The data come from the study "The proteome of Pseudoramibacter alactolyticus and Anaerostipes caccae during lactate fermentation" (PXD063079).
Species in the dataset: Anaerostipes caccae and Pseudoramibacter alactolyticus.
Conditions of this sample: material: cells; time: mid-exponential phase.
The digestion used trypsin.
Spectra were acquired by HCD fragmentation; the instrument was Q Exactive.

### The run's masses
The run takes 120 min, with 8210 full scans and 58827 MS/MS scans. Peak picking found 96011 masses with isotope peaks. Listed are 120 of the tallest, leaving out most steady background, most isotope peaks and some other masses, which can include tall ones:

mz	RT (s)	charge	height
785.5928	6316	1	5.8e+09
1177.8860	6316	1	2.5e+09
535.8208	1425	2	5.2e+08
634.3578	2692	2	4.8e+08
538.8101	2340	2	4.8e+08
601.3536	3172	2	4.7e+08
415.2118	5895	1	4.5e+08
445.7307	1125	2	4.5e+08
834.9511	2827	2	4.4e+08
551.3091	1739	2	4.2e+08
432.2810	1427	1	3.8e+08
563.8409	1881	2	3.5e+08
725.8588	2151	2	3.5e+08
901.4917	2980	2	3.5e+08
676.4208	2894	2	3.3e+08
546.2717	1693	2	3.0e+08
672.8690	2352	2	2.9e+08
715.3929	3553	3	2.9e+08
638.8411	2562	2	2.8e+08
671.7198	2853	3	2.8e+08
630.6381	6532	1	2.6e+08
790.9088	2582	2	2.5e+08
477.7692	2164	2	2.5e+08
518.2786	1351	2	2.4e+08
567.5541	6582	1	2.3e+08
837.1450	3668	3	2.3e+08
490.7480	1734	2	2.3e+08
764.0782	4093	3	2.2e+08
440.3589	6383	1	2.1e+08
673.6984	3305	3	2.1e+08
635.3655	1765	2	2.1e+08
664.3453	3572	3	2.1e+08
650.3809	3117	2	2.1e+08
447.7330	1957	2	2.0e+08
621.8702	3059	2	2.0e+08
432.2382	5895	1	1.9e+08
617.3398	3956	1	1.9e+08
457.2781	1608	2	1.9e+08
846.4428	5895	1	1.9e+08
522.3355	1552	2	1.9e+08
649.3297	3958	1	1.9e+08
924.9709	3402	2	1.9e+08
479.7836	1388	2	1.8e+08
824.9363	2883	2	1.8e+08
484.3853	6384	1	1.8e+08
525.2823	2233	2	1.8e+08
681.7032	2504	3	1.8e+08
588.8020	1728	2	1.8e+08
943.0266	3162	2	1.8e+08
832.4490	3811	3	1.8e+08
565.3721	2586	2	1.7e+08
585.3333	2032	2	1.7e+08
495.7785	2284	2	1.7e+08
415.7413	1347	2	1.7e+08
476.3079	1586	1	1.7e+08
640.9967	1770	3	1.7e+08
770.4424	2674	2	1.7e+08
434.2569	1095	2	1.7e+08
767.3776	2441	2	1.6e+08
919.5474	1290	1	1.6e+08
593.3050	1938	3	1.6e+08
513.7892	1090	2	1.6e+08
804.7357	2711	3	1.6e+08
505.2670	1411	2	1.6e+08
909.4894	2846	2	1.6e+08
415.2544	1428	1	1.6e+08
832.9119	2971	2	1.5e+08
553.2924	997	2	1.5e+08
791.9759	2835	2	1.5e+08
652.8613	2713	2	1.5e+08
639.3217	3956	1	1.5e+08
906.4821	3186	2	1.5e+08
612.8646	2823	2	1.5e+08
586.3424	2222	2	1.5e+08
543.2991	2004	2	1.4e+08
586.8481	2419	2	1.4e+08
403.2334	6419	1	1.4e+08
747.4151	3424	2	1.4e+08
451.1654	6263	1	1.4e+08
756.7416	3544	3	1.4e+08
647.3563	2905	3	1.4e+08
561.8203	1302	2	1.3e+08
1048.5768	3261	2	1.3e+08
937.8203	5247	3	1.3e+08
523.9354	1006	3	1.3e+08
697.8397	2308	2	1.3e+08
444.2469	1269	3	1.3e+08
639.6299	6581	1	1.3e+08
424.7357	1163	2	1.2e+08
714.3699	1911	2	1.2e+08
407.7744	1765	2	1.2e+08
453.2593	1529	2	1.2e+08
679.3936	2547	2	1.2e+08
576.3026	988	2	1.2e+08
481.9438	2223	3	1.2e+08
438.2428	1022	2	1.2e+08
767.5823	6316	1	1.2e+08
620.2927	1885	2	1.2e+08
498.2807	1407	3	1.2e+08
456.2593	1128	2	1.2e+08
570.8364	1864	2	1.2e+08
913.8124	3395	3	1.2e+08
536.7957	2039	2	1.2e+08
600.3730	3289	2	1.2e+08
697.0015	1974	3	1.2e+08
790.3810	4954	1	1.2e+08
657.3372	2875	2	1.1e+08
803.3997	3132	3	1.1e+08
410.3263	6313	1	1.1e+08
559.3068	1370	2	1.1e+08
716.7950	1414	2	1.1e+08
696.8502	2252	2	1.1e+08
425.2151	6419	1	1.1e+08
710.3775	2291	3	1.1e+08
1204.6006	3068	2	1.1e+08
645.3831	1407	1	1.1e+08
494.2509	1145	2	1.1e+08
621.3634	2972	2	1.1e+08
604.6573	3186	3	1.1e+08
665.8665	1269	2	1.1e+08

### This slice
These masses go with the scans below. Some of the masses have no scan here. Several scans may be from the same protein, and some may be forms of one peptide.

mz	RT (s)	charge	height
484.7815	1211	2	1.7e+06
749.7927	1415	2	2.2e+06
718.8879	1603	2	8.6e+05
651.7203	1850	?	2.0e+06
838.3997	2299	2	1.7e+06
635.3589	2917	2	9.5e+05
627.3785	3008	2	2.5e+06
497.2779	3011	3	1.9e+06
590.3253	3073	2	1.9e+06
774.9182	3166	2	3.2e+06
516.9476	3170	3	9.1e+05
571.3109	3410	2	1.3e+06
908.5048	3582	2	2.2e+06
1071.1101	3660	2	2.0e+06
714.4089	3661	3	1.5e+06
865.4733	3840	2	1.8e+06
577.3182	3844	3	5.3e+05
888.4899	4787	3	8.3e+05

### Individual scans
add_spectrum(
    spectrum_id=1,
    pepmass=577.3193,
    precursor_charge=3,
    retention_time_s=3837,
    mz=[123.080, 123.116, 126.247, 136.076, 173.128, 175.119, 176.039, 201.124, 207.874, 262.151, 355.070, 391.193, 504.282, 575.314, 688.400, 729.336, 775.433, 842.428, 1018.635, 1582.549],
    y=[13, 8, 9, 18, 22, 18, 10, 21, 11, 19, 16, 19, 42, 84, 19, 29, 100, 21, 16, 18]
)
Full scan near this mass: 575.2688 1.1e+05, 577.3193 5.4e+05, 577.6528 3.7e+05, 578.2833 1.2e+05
What it could be:
1. TGEVNLDLISLALESR | secure
Source protein: 4-alpha-glucanotransferase (malQ, B0MEM1, Anaerostipes caccae)
Fragment ions: y1 175.119; y2 262.151; y3 391.193; y4 504.282; y5 575.314; y6 688.400; y7 775.433; b7 729.336; b8 842.428; int IS-CO 173.128; int IS 201.124

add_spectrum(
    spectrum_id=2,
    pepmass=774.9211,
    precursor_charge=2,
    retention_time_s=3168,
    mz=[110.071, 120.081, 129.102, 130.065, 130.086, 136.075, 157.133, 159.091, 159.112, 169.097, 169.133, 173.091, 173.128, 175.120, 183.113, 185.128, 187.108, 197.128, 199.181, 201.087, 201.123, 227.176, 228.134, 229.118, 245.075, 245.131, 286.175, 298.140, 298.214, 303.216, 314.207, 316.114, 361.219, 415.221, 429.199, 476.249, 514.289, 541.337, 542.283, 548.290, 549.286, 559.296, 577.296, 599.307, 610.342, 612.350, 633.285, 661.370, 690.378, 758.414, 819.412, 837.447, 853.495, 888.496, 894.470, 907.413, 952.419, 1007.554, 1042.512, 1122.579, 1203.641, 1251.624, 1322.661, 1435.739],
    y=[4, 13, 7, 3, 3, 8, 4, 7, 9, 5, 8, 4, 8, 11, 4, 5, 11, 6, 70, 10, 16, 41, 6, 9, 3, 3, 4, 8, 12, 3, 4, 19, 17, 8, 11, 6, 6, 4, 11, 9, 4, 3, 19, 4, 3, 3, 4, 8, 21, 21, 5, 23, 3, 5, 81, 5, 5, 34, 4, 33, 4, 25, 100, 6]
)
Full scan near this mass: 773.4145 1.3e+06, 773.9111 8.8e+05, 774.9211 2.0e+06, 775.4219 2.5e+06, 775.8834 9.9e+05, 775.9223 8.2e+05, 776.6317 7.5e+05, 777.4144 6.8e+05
What it could be:
1. IIAEDLGFLTDSVR | secure
Source protein: 4-alpha-glucanotransferase (malQ, B0MEM1, Anaerostipes caccae)
Fragment ions: y1 175.120; y3 361.219; y4 476.249; y5 577.296; y6 690.378; y7 837.447; y8 894.470; y9 1007.554; y10 1122.579; y11 1251.624; y12 1322.661; y13 1435.739; b2 227.176; b3 298.214; b5 542.283; a2 199.181; a5 514.289; int IA-CO 157.133; int SV-CO 159.112; int SV-H2O 169.097; int AE-CO 173.091; int IA 185.128; int SV 187.108; int AE 201.087; int DL-CO 201.123; int DL 229.118; int ED 245.075; int AED 316.114; int IAED 429.199; imm. F 120.081

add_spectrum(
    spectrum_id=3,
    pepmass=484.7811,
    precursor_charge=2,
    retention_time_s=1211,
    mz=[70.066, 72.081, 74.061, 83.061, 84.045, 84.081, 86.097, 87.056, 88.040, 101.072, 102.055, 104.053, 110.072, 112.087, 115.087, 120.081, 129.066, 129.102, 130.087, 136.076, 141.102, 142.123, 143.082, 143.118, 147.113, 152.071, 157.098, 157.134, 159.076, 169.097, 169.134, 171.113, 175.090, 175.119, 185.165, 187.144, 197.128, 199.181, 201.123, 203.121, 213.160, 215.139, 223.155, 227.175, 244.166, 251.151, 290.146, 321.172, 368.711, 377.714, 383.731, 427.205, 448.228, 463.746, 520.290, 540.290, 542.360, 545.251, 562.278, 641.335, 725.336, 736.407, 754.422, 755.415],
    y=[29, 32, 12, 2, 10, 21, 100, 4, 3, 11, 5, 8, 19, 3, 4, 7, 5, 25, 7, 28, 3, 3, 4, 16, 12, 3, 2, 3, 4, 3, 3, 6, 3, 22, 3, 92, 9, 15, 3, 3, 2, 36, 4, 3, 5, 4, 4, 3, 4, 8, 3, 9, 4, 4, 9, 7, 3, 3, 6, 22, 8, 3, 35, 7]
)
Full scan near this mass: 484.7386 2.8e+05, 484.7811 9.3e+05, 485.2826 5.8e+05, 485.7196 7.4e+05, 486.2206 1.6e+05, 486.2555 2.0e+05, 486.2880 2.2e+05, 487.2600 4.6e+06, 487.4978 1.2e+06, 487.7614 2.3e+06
What it could be:
1. TILTLHDR | secure
Source protein: 4-alpha-glucanotransferase (malQ, B0MEM1, Anaerostipes caccae)
Fragment ions: y1 175.119; y2 290.146; y3 427.205; y4 540.290; y5 641.335; y5^2 321.172; y6 754.422; y6^2 377.714; b2 215.139; b5 542.360; y6-H2O 736.407; y6-H2O^2 368.711; b2-H2O 197.128; a1 74.061; a2 187.144; int IL-CO 199.181; int LH-CO 223.155; int IL 227.175; int LH 251.151; imm. L/I 86.097; imm. D 88.040; imm. H 110.072; imm. R-NH3 112.087

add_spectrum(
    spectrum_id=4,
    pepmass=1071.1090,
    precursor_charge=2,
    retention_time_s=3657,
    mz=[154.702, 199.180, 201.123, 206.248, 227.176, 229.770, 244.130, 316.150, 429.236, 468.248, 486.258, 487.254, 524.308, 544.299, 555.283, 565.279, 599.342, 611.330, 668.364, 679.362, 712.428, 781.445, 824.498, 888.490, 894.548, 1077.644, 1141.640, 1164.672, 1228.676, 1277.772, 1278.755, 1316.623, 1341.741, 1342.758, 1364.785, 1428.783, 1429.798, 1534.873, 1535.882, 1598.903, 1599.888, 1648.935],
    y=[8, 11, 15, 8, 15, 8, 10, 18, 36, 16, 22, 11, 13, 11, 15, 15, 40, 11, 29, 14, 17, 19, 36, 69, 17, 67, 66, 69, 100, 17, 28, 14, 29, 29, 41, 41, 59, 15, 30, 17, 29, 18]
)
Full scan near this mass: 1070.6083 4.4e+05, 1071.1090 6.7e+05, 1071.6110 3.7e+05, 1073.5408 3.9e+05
What it could be:
1. LISDLGLSISPGVPIIGM(+15.99)VSR selected as M+1 | secure
Source protein: Glycogen synthase (glgA, B0M9V8, Anaerostipes caccae)
Fragment ions: y5 565.279; y8 888.490; y11 1141.640; y12 1228.676; y13 1341.741; y14 1428.783; y16 1598.903; b2 227.176; b4 429.236; b6 599.342; b7 712.428; y8-CH4SO 824.498; y11-CH4SO 1077.644; y12-CH4SO 1164.672; y14-CH4SO 1364.785; b5-H2O 524.308; b8-H2O 781.445; a2 199.180; int IS 201.123; int ISD 316.150; y14 iso1 1429.798

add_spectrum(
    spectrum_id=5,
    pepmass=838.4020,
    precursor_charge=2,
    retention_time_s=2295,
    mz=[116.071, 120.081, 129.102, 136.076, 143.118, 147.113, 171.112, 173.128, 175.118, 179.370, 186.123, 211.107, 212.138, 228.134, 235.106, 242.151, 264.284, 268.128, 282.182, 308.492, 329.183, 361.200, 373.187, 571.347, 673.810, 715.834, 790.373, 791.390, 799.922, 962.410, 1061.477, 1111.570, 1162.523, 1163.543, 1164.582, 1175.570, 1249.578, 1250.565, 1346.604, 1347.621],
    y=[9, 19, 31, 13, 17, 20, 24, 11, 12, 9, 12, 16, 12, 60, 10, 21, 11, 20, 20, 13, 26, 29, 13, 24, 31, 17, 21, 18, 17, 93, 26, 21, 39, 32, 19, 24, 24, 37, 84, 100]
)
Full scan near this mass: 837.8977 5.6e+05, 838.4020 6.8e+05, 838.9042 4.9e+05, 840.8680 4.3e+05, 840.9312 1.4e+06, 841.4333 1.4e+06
What it could be:
1. INTPSTVGDNWEWR selected as M+1 | secure
Source protein: 4-alpha-glucanotransferase (malQ, B0MEM1, Anaerostipes caccae)
Fragment ions: y1 175.118; y2 361.200; y5 790.373; y7 962.410; y8 1061.477; y9 1162.523; y10 1249.578; y11 1346.604; y11^2 673.810; b2 228.134; b3 329.183; y12-NH3^2 715.834; b2-NH3 211.107

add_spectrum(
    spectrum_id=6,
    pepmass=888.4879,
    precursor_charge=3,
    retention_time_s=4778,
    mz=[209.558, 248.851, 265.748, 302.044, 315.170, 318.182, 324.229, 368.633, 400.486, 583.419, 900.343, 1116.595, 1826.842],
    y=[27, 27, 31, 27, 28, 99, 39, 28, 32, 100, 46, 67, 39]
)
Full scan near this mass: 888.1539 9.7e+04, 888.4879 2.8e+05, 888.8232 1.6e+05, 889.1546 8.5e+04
What it could be:
1. IGFLPDVLHC(+57.02)NDWQTGLIPLLLK selected as M+1 | uncertain
Source protein: Glycogen synthase (glgA, B0M9V8, Anaerostipes caccae), if the peptide is right
Fragment ions: y5 583.419; y19^2 1116.595; b3 318.182; int LIP 324.229

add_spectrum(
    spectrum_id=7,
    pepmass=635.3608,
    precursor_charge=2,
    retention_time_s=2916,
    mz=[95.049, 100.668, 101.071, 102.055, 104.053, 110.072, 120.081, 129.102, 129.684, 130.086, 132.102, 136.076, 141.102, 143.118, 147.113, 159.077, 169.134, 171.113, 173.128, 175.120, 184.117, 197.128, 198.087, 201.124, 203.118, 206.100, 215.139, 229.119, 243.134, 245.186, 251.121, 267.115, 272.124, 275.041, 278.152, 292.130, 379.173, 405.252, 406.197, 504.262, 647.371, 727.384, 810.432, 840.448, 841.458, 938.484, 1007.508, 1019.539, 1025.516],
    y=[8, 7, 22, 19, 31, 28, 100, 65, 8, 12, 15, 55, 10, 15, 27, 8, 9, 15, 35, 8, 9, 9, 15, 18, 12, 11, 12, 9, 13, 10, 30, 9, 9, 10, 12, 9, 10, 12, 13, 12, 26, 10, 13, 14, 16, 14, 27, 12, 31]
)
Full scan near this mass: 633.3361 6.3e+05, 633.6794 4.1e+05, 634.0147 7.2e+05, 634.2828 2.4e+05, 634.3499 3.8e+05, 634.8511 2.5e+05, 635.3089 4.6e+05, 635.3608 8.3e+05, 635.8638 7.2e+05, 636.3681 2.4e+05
What it could be:
1. KYLELYQSIL | secure
Source protein: Glycogen synthase (glgA, B0M9V8, Anaerostipes caccae)
Fragment ions: y1 132.102; y2 245.186; b3 405.252; b5 647.371; b6 810.432; b7 938.484; b8 1025.516; b8-H2O 1007.508; b8-H2O^2 504.262; int YLE 406.197; imm. Q 101.071; imm. E 102.055; imm. Y 136.076

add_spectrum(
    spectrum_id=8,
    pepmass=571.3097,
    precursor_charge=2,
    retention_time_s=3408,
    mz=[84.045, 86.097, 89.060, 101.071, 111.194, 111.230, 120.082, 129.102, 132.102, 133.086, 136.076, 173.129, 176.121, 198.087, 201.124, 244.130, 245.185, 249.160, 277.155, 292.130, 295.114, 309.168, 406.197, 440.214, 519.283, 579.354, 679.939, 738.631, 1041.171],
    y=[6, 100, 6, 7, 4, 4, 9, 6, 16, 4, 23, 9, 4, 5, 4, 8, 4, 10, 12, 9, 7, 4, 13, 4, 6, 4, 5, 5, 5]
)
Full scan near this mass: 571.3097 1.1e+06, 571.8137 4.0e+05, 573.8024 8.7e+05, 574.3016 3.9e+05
Compared with scan 7, the neutral mass is about 128.10 Da lighter. The peaks in common include that scan's y1 and y2. Shifted by that mass: that scan's b3 to 277.155 (b2 here).
What it could be:
1. YLELYQSIL | secure
Source protein: Glycogen synthase (glgA, B0M9V8, Anaerostipes caccae)
Fragment ions: y1 132.102; y2 245.185; b2 277.155; b3 406.197; b4 519.283; a2 249.160; int SI-CO 173.129; int SI 201.124; int YQ 292.130; imm. E-H2O 84.045; imm. L/I 86.097; imm. Q 101.071; imm. Y 136.076

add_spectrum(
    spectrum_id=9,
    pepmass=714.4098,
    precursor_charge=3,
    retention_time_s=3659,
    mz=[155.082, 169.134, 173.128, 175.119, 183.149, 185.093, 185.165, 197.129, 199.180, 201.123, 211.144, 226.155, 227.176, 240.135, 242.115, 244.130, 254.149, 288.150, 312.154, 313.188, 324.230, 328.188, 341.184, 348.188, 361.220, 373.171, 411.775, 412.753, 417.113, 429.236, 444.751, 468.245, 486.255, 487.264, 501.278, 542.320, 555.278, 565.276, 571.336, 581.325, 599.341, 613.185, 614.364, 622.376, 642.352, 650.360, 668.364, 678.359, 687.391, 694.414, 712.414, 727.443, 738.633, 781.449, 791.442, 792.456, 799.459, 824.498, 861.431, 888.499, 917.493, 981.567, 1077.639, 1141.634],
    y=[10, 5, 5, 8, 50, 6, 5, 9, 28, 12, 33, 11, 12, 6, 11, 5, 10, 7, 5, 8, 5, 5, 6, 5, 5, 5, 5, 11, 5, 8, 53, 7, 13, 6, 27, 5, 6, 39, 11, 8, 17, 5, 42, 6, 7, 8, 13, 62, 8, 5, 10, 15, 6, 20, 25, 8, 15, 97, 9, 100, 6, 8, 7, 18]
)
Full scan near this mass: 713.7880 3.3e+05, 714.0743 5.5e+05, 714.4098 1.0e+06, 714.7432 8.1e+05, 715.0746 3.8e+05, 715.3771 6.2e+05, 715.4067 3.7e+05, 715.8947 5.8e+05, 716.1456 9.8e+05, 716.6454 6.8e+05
What it could be:
1. LISDLGLSISPGVPIIGM(+15.99)VSR selected as M+1 | secure
Source protein: Glycogen synthase (glgA, B0M9V8, Anaerostipes caccae)
Fragment ions: y1 175.119; y3 361.220; y5 565.276; y6 678.359; y7 791.442; y8 888.499; y8^2 444.751; y11 1141.634; b2 227.176; b4 429.236; b5 542.320; b6 599.341; b8 799.459; y5-CH4SO 501.278; y6-CH4SO 614.364; y7-CH4SO 727.443; y8-CH4SO 824.498; y8-CH4SO^2 412.753; y11-CH4SO 1077.639; b6-H2O 581.325; b7-H2O 694.414; b8-H2O 781.449; b10-H2O 981.567; a2 199.180; int PG 155.082; int VP-CO 169.134; int IS-CO 173.128; int PI-CO 183.149; int SP 185.093; int VP 197.129; int IS 201.123; int PI 211.144; int SPG 242.115; int PGV 254.149; int PII 324.230; int SPGV 341.184; int SDLG 373.171

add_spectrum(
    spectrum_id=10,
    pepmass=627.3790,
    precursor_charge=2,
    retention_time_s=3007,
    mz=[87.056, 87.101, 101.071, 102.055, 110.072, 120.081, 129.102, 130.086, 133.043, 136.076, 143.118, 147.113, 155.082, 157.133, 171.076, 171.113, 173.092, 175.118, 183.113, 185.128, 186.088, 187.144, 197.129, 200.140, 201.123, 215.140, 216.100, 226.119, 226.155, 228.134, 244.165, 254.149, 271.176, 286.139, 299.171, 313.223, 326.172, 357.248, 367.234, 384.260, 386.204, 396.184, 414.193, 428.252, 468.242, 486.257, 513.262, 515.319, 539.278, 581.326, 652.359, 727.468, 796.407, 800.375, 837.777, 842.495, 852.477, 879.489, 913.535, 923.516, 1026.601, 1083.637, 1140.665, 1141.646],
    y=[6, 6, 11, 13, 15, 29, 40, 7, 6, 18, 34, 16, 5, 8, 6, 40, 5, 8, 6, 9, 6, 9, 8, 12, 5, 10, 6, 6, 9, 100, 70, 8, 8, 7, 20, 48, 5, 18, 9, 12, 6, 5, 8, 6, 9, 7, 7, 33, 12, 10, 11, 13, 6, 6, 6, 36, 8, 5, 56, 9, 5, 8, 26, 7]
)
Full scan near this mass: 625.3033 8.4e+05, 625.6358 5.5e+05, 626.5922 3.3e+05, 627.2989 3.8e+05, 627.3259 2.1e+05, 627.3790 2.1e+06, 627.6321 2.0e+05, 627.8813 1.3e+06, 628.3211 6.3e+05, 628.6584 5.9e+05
What it could be:
1. LGGLADVIGTLPK | secure
Source protein: Glycogen synthase (glgA, B0M9V8, Anaerostipes caccae)
Fragment ions: y1 147.113; y2 244.165; y3 357.248; y5 515.319; y7 727.468; y8 842.495; y9 913.535; y11 1083.637; y12 1140.665; b2 171.113; b3 228.134; y1-H2O 129.102; y1-NH3 130.086; y2-H2O 226.155; b10-H2O 879.489; a2 143.118; a3 200.140; int LA-CO 157.133; int LA 185.128; int TL-CO 187.144; int TL-H2O 197.129; int TL 215.140; int ADV 286.139; int GGLA 299.171

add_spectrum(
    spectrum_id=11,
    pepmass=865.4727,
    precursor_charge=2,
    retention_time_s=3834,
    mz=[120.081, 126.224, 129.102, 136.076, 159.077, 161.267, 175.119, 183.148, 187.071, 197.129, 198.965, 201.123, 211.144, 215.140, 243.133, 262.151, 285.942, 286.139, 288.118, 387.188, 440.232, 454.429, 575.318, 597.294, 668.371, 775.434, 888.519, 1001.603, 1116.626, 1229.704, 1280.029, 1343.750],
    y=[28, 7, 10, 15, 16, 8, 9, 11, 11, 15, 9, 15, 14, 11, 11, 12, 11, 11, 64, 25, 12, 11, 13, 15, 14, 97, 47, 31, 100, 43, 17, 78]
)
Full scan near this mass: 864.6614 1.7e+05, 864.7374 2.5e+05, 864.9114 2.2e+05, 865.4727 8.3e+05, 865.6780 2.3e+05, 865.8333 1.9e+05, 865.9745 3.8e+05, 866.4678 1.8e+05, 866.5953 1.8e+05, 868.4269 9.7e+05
Same neutral mass as scan 1, at another charge and at about the same time. Shared peaks include that scan's y1, y2, y5 and y7.
What it could be:
1. TGEVNLDLISLALESR | secure
Source protein: 4-alpha-glucanotransferase (malQ, B0MEM1, Anaerostipes caccae)
Fragment ions: y1 175.119; y2 262.151; y5 575.318; y7 775.434; y8 888.519; y9 1001.603; y10 1116.626; y11 1229.704; y12 1343.750; b2 159.077; b3 288.118; b4 387.188; b6-NH3 597.294; int GE 187.071; int IS 201.123; int LE-CO 215.140; int LE 243.133; int GEV 286.139

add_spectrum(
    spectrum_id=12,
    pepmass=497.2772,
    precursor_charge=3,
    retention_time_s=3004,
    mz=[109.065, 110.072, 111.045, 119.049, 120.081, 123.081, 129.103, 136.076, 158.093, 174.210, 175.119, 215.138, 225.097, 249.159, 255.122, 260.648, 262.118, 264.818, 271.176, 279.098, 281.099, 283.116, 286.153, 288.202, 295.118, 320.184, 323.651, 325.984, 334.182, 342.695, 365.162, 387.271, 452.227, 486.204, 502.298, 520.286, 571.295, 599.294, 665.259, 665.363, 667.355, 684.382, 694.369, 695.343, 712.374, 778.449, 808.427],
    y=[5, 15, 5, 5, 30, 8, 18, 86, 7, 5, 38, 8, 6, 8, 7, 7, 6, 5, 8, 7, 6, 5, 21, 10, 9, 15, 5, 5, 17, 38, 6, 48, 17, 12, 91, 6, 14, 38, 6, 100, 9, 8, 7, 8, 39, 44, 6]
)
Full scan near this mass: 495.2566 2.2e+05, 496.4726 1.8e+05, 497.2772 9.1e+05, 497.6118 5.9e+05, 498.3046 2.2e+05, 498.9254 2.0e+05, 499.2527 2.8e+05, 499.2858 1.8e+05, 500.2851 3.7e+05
What it could be:
1. LSHNFLLYDVLR | secure
Source protein: 4-alpha-glucanotransferase (malQ, B0MEM1, Anaerostipes caccae)
Fragment ions: y1 175.119; y2 288.202; y3 387.271; y4 502.298; y5 665.363; y6 778.449; b4 452.227; b5 599.294; b6 712.374; y1-NH3 158.093; y2-NH3 271.176; b6-H2O 694.369; b6-NH3 695.343; b7-NH3 808.427; a5 571.295; a6 684.382; int SH 225.097; int NF 262.118; int YD 279.098; imm. H 110.072; imm. F 120.081; imm. Y 136.076

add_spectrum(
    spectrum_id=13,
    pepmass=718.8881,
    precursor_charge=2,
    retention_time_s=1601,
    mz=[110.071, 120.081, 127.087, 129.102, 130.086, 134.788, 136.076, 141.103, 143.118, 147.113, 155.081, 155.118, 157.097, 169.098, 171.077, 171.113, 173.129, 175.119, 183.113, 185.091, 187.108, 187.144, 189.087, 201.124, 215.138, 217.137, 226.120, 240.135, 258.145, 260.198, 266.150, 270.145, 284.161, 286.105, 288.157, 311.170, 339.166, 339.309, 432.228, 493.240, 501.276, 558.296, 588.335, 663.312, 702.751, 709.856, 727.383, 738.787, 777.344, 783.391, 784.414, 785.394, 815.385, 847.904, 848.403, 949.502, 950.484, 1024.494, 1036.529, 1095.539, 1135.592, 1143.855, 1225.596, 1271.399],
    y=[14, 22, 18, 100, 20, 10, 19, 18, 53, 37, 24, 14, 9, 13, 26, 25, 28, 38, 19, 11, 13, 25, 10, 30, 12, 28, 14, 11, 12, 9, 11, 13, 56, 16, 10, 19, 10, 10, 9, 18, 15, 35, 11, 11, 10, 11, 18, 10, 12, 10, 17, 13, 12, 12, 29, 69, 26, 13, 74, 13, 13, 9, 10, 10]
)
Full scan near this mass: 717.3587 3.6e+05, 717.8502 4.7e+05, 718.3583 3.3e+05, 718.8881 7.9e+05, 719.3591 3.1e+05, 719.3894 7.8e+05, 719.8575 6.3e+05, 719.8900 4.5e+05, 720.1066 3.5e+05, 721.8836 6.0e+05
What it could be:
1. ISTVSPTYAQEIK | secure
Source protein: Glycogen synthase (glgA, B0M9V8, Anaerostipes caccae)
Fragment ions: y1 147.113; y2 260.198; y5 588.335; y8 949.502; y9 1036.529; y10 1135.592; b2 201.124; y1-H2O 129.102; y1-NH3 130.086; b2-H2O 183.113; b3-H2O 284.161; a2 173.129; int STV-H2O 270.145; int STV 288.157; imm. Y 136.076

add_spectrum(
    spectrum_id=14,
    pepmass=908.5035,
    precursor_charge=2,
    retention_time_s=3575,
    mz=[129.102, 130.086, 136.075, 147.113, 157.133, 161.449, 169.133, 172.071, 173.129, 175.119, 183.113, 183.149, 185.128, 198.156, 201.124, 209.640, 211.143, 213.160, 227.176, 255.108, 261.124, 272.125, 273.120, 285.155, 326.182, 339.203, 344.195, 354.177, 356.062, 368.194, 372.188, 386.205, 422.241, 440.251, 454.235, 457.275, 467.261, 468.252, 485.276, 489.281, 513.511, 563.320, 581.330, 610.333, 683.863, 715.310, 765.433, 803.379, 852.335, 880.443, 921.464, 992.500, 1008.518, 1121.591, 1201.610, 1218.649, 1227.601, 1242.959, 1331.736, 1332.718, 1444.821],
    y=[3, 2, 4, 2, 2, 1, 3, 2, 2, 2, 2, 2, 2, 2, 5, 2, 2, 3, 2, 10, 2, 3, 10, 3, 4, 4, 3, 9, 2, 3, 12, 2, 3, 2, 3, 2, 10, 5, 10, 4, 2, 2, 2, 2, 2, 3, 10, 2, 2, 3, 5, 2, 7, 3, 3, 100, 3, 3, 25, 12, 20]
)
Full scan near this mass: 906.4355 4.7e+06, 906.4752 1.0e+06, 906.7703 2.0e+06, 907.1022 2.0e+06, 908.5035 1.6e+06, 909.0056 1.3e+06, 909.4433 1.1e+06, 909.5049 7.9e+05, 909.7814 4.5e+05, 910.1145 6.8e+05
What it could be:
1. GNTVIIPLQDYLGLGSR | secure
Source protein: 4-alpha-glucanotransferase (malQ, B0MEM1, Anaerostipes caccae)
Fragment ions: y1 175.119; y5 489.281; y7 765.433; y8 880.443; y9 1008.518; y10 1121.591; y11 1218.649; y12 1331.736; y13 1444.821; b2 172.071; b3 273.120; b4 372.188; b5 485.276; y11-NH3 1201.610; b3-H2O 255.108; b4-H2O 354.177; b5-H2O 467.261; b5-NH3 468.252; b6-NH3 581.330; a4 344.195; a5 457.275; int TV-CO 173.129; int TV-H2O 183.113; int IP-CO 183.149; int TV 201.124; int IP 211.143; int VI 213.160; int II 227.176; int PLQ 339.203; imm. Y 136.075

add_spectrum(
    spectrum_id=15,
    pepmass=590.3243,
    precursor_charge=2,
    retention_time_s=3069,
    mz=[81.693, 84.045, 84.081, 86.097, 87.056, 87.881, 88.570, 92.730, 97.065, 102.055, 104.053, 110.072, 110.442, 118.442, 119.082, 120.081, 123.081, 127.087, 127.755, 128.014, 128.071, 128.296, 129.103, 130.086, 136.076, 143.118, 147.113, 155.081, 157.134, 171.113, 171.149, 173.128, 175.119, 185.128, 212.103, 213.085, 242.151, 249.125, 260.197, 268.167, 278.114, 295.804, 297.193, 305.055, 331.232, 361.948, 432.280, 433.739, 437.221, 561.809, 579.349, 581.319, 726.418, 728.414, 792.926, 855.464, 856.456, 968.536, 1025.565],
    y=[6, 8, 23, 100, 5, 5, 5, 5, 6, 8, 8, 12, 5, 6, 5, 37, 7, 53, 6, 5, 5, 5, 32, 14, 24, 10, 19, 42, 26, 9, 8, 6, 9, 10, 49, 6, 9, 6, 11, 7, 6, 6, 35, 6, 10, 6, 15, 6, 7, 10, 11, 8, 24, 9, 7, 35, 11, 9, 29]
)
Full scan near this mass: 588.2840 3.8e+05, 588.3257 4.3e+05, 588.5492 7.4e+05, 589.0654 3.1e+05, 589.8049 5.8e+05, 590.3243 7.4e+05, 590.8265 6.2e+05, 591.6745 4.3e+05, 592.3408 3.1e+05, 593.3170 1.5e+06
What it could be:
1. GPGLEFFTALK | secure
Source protein: 4-alpha-glucanotransferase (malQ, B0MEM1, Anaerostipes caccae)
Fragment ions: y1 147.113; y2 260.197; y3 331.232; y4 432.280; y5 579.349; y6 726.418; y7 855.464; y8 968.536; y9 1025.565; y10^2 561.809; b2 155.081; b3 212.103; y1-H2O 129.103; y1-NH3 130.086; a2 127.087; parent-H2O^2 581.319; int GL-CO 143.118; int AL-CO 157.134; int GL 171.113; int AL 185.128; int FT 249.125; int PGL 268.167; imm. E-H2O 84.045; imm. K-NH3 84.081; imm. L/I 86.097; imm. E 102.055; imm. F 120.081

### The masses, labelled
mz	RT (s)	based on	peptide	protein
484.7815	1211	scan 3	TILTLHDR	malQ
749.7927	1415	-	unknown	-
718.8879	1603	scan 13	ISTVSPTYAQEIK	glgA
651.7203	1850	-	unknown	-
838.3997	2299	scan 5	INTPSTVGDNWEWR selected as M+1	malQ
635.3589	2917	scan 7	KYLELYQSIL	glgA
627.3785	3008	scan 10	LGGLADVIGTLPK	glgA
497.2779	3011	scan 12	LSHNFLLYDVLR	malQ
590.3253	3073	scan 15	GPGLEFFTALK	malQ
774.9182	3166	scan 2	IIAEDLGFLTDSVR	malQ
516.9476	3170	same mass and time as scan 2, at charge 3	IIAEDLGFLTDSVR	malQ
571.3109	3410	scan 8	YLELYQSIL	glgA
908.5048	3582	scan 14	GNTVIIPLQDYLGLGSR	malQ
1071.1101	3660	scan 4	LISDLGLSISPGVPIIGM(+15.99)VSR selected as M+1	glgA
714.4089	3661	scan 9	LISDLGLSISPGVPIIGM(+15.99)VSR selected as M+1	glgA
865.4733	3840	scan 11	TGEVNLDLISLALESR	malQ
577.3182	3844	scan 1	TGEVNLDLISLALESR	malQ
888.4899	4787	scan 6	IGFLPDVLHC(+57.02)NDWQTGLIPLLLK selected as M+1 (uncertain)	glgA, if the peptide is right

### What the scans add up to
- Scans 1, 2, 3, 5, 11, 12, 14 and 15: 7 peptides of 4-alpha-glucanotransferase (malQ, B0MEM1, Anaerostipes caccae). These scans cover residues 248-259, 287-297, 305-318, 392-424, 427-440 and 453-460 of its 471 residues.
- Scans 4, 7, 8, 9, 10 and 13: 5 peptides of Glycogen synthase (glgA, B0M9V8, Anaerostipes caccae). These scans cover residues 24-36, 218-230, 288-308 and 474-483 of its 483 residues. Scan 6 may belong here too.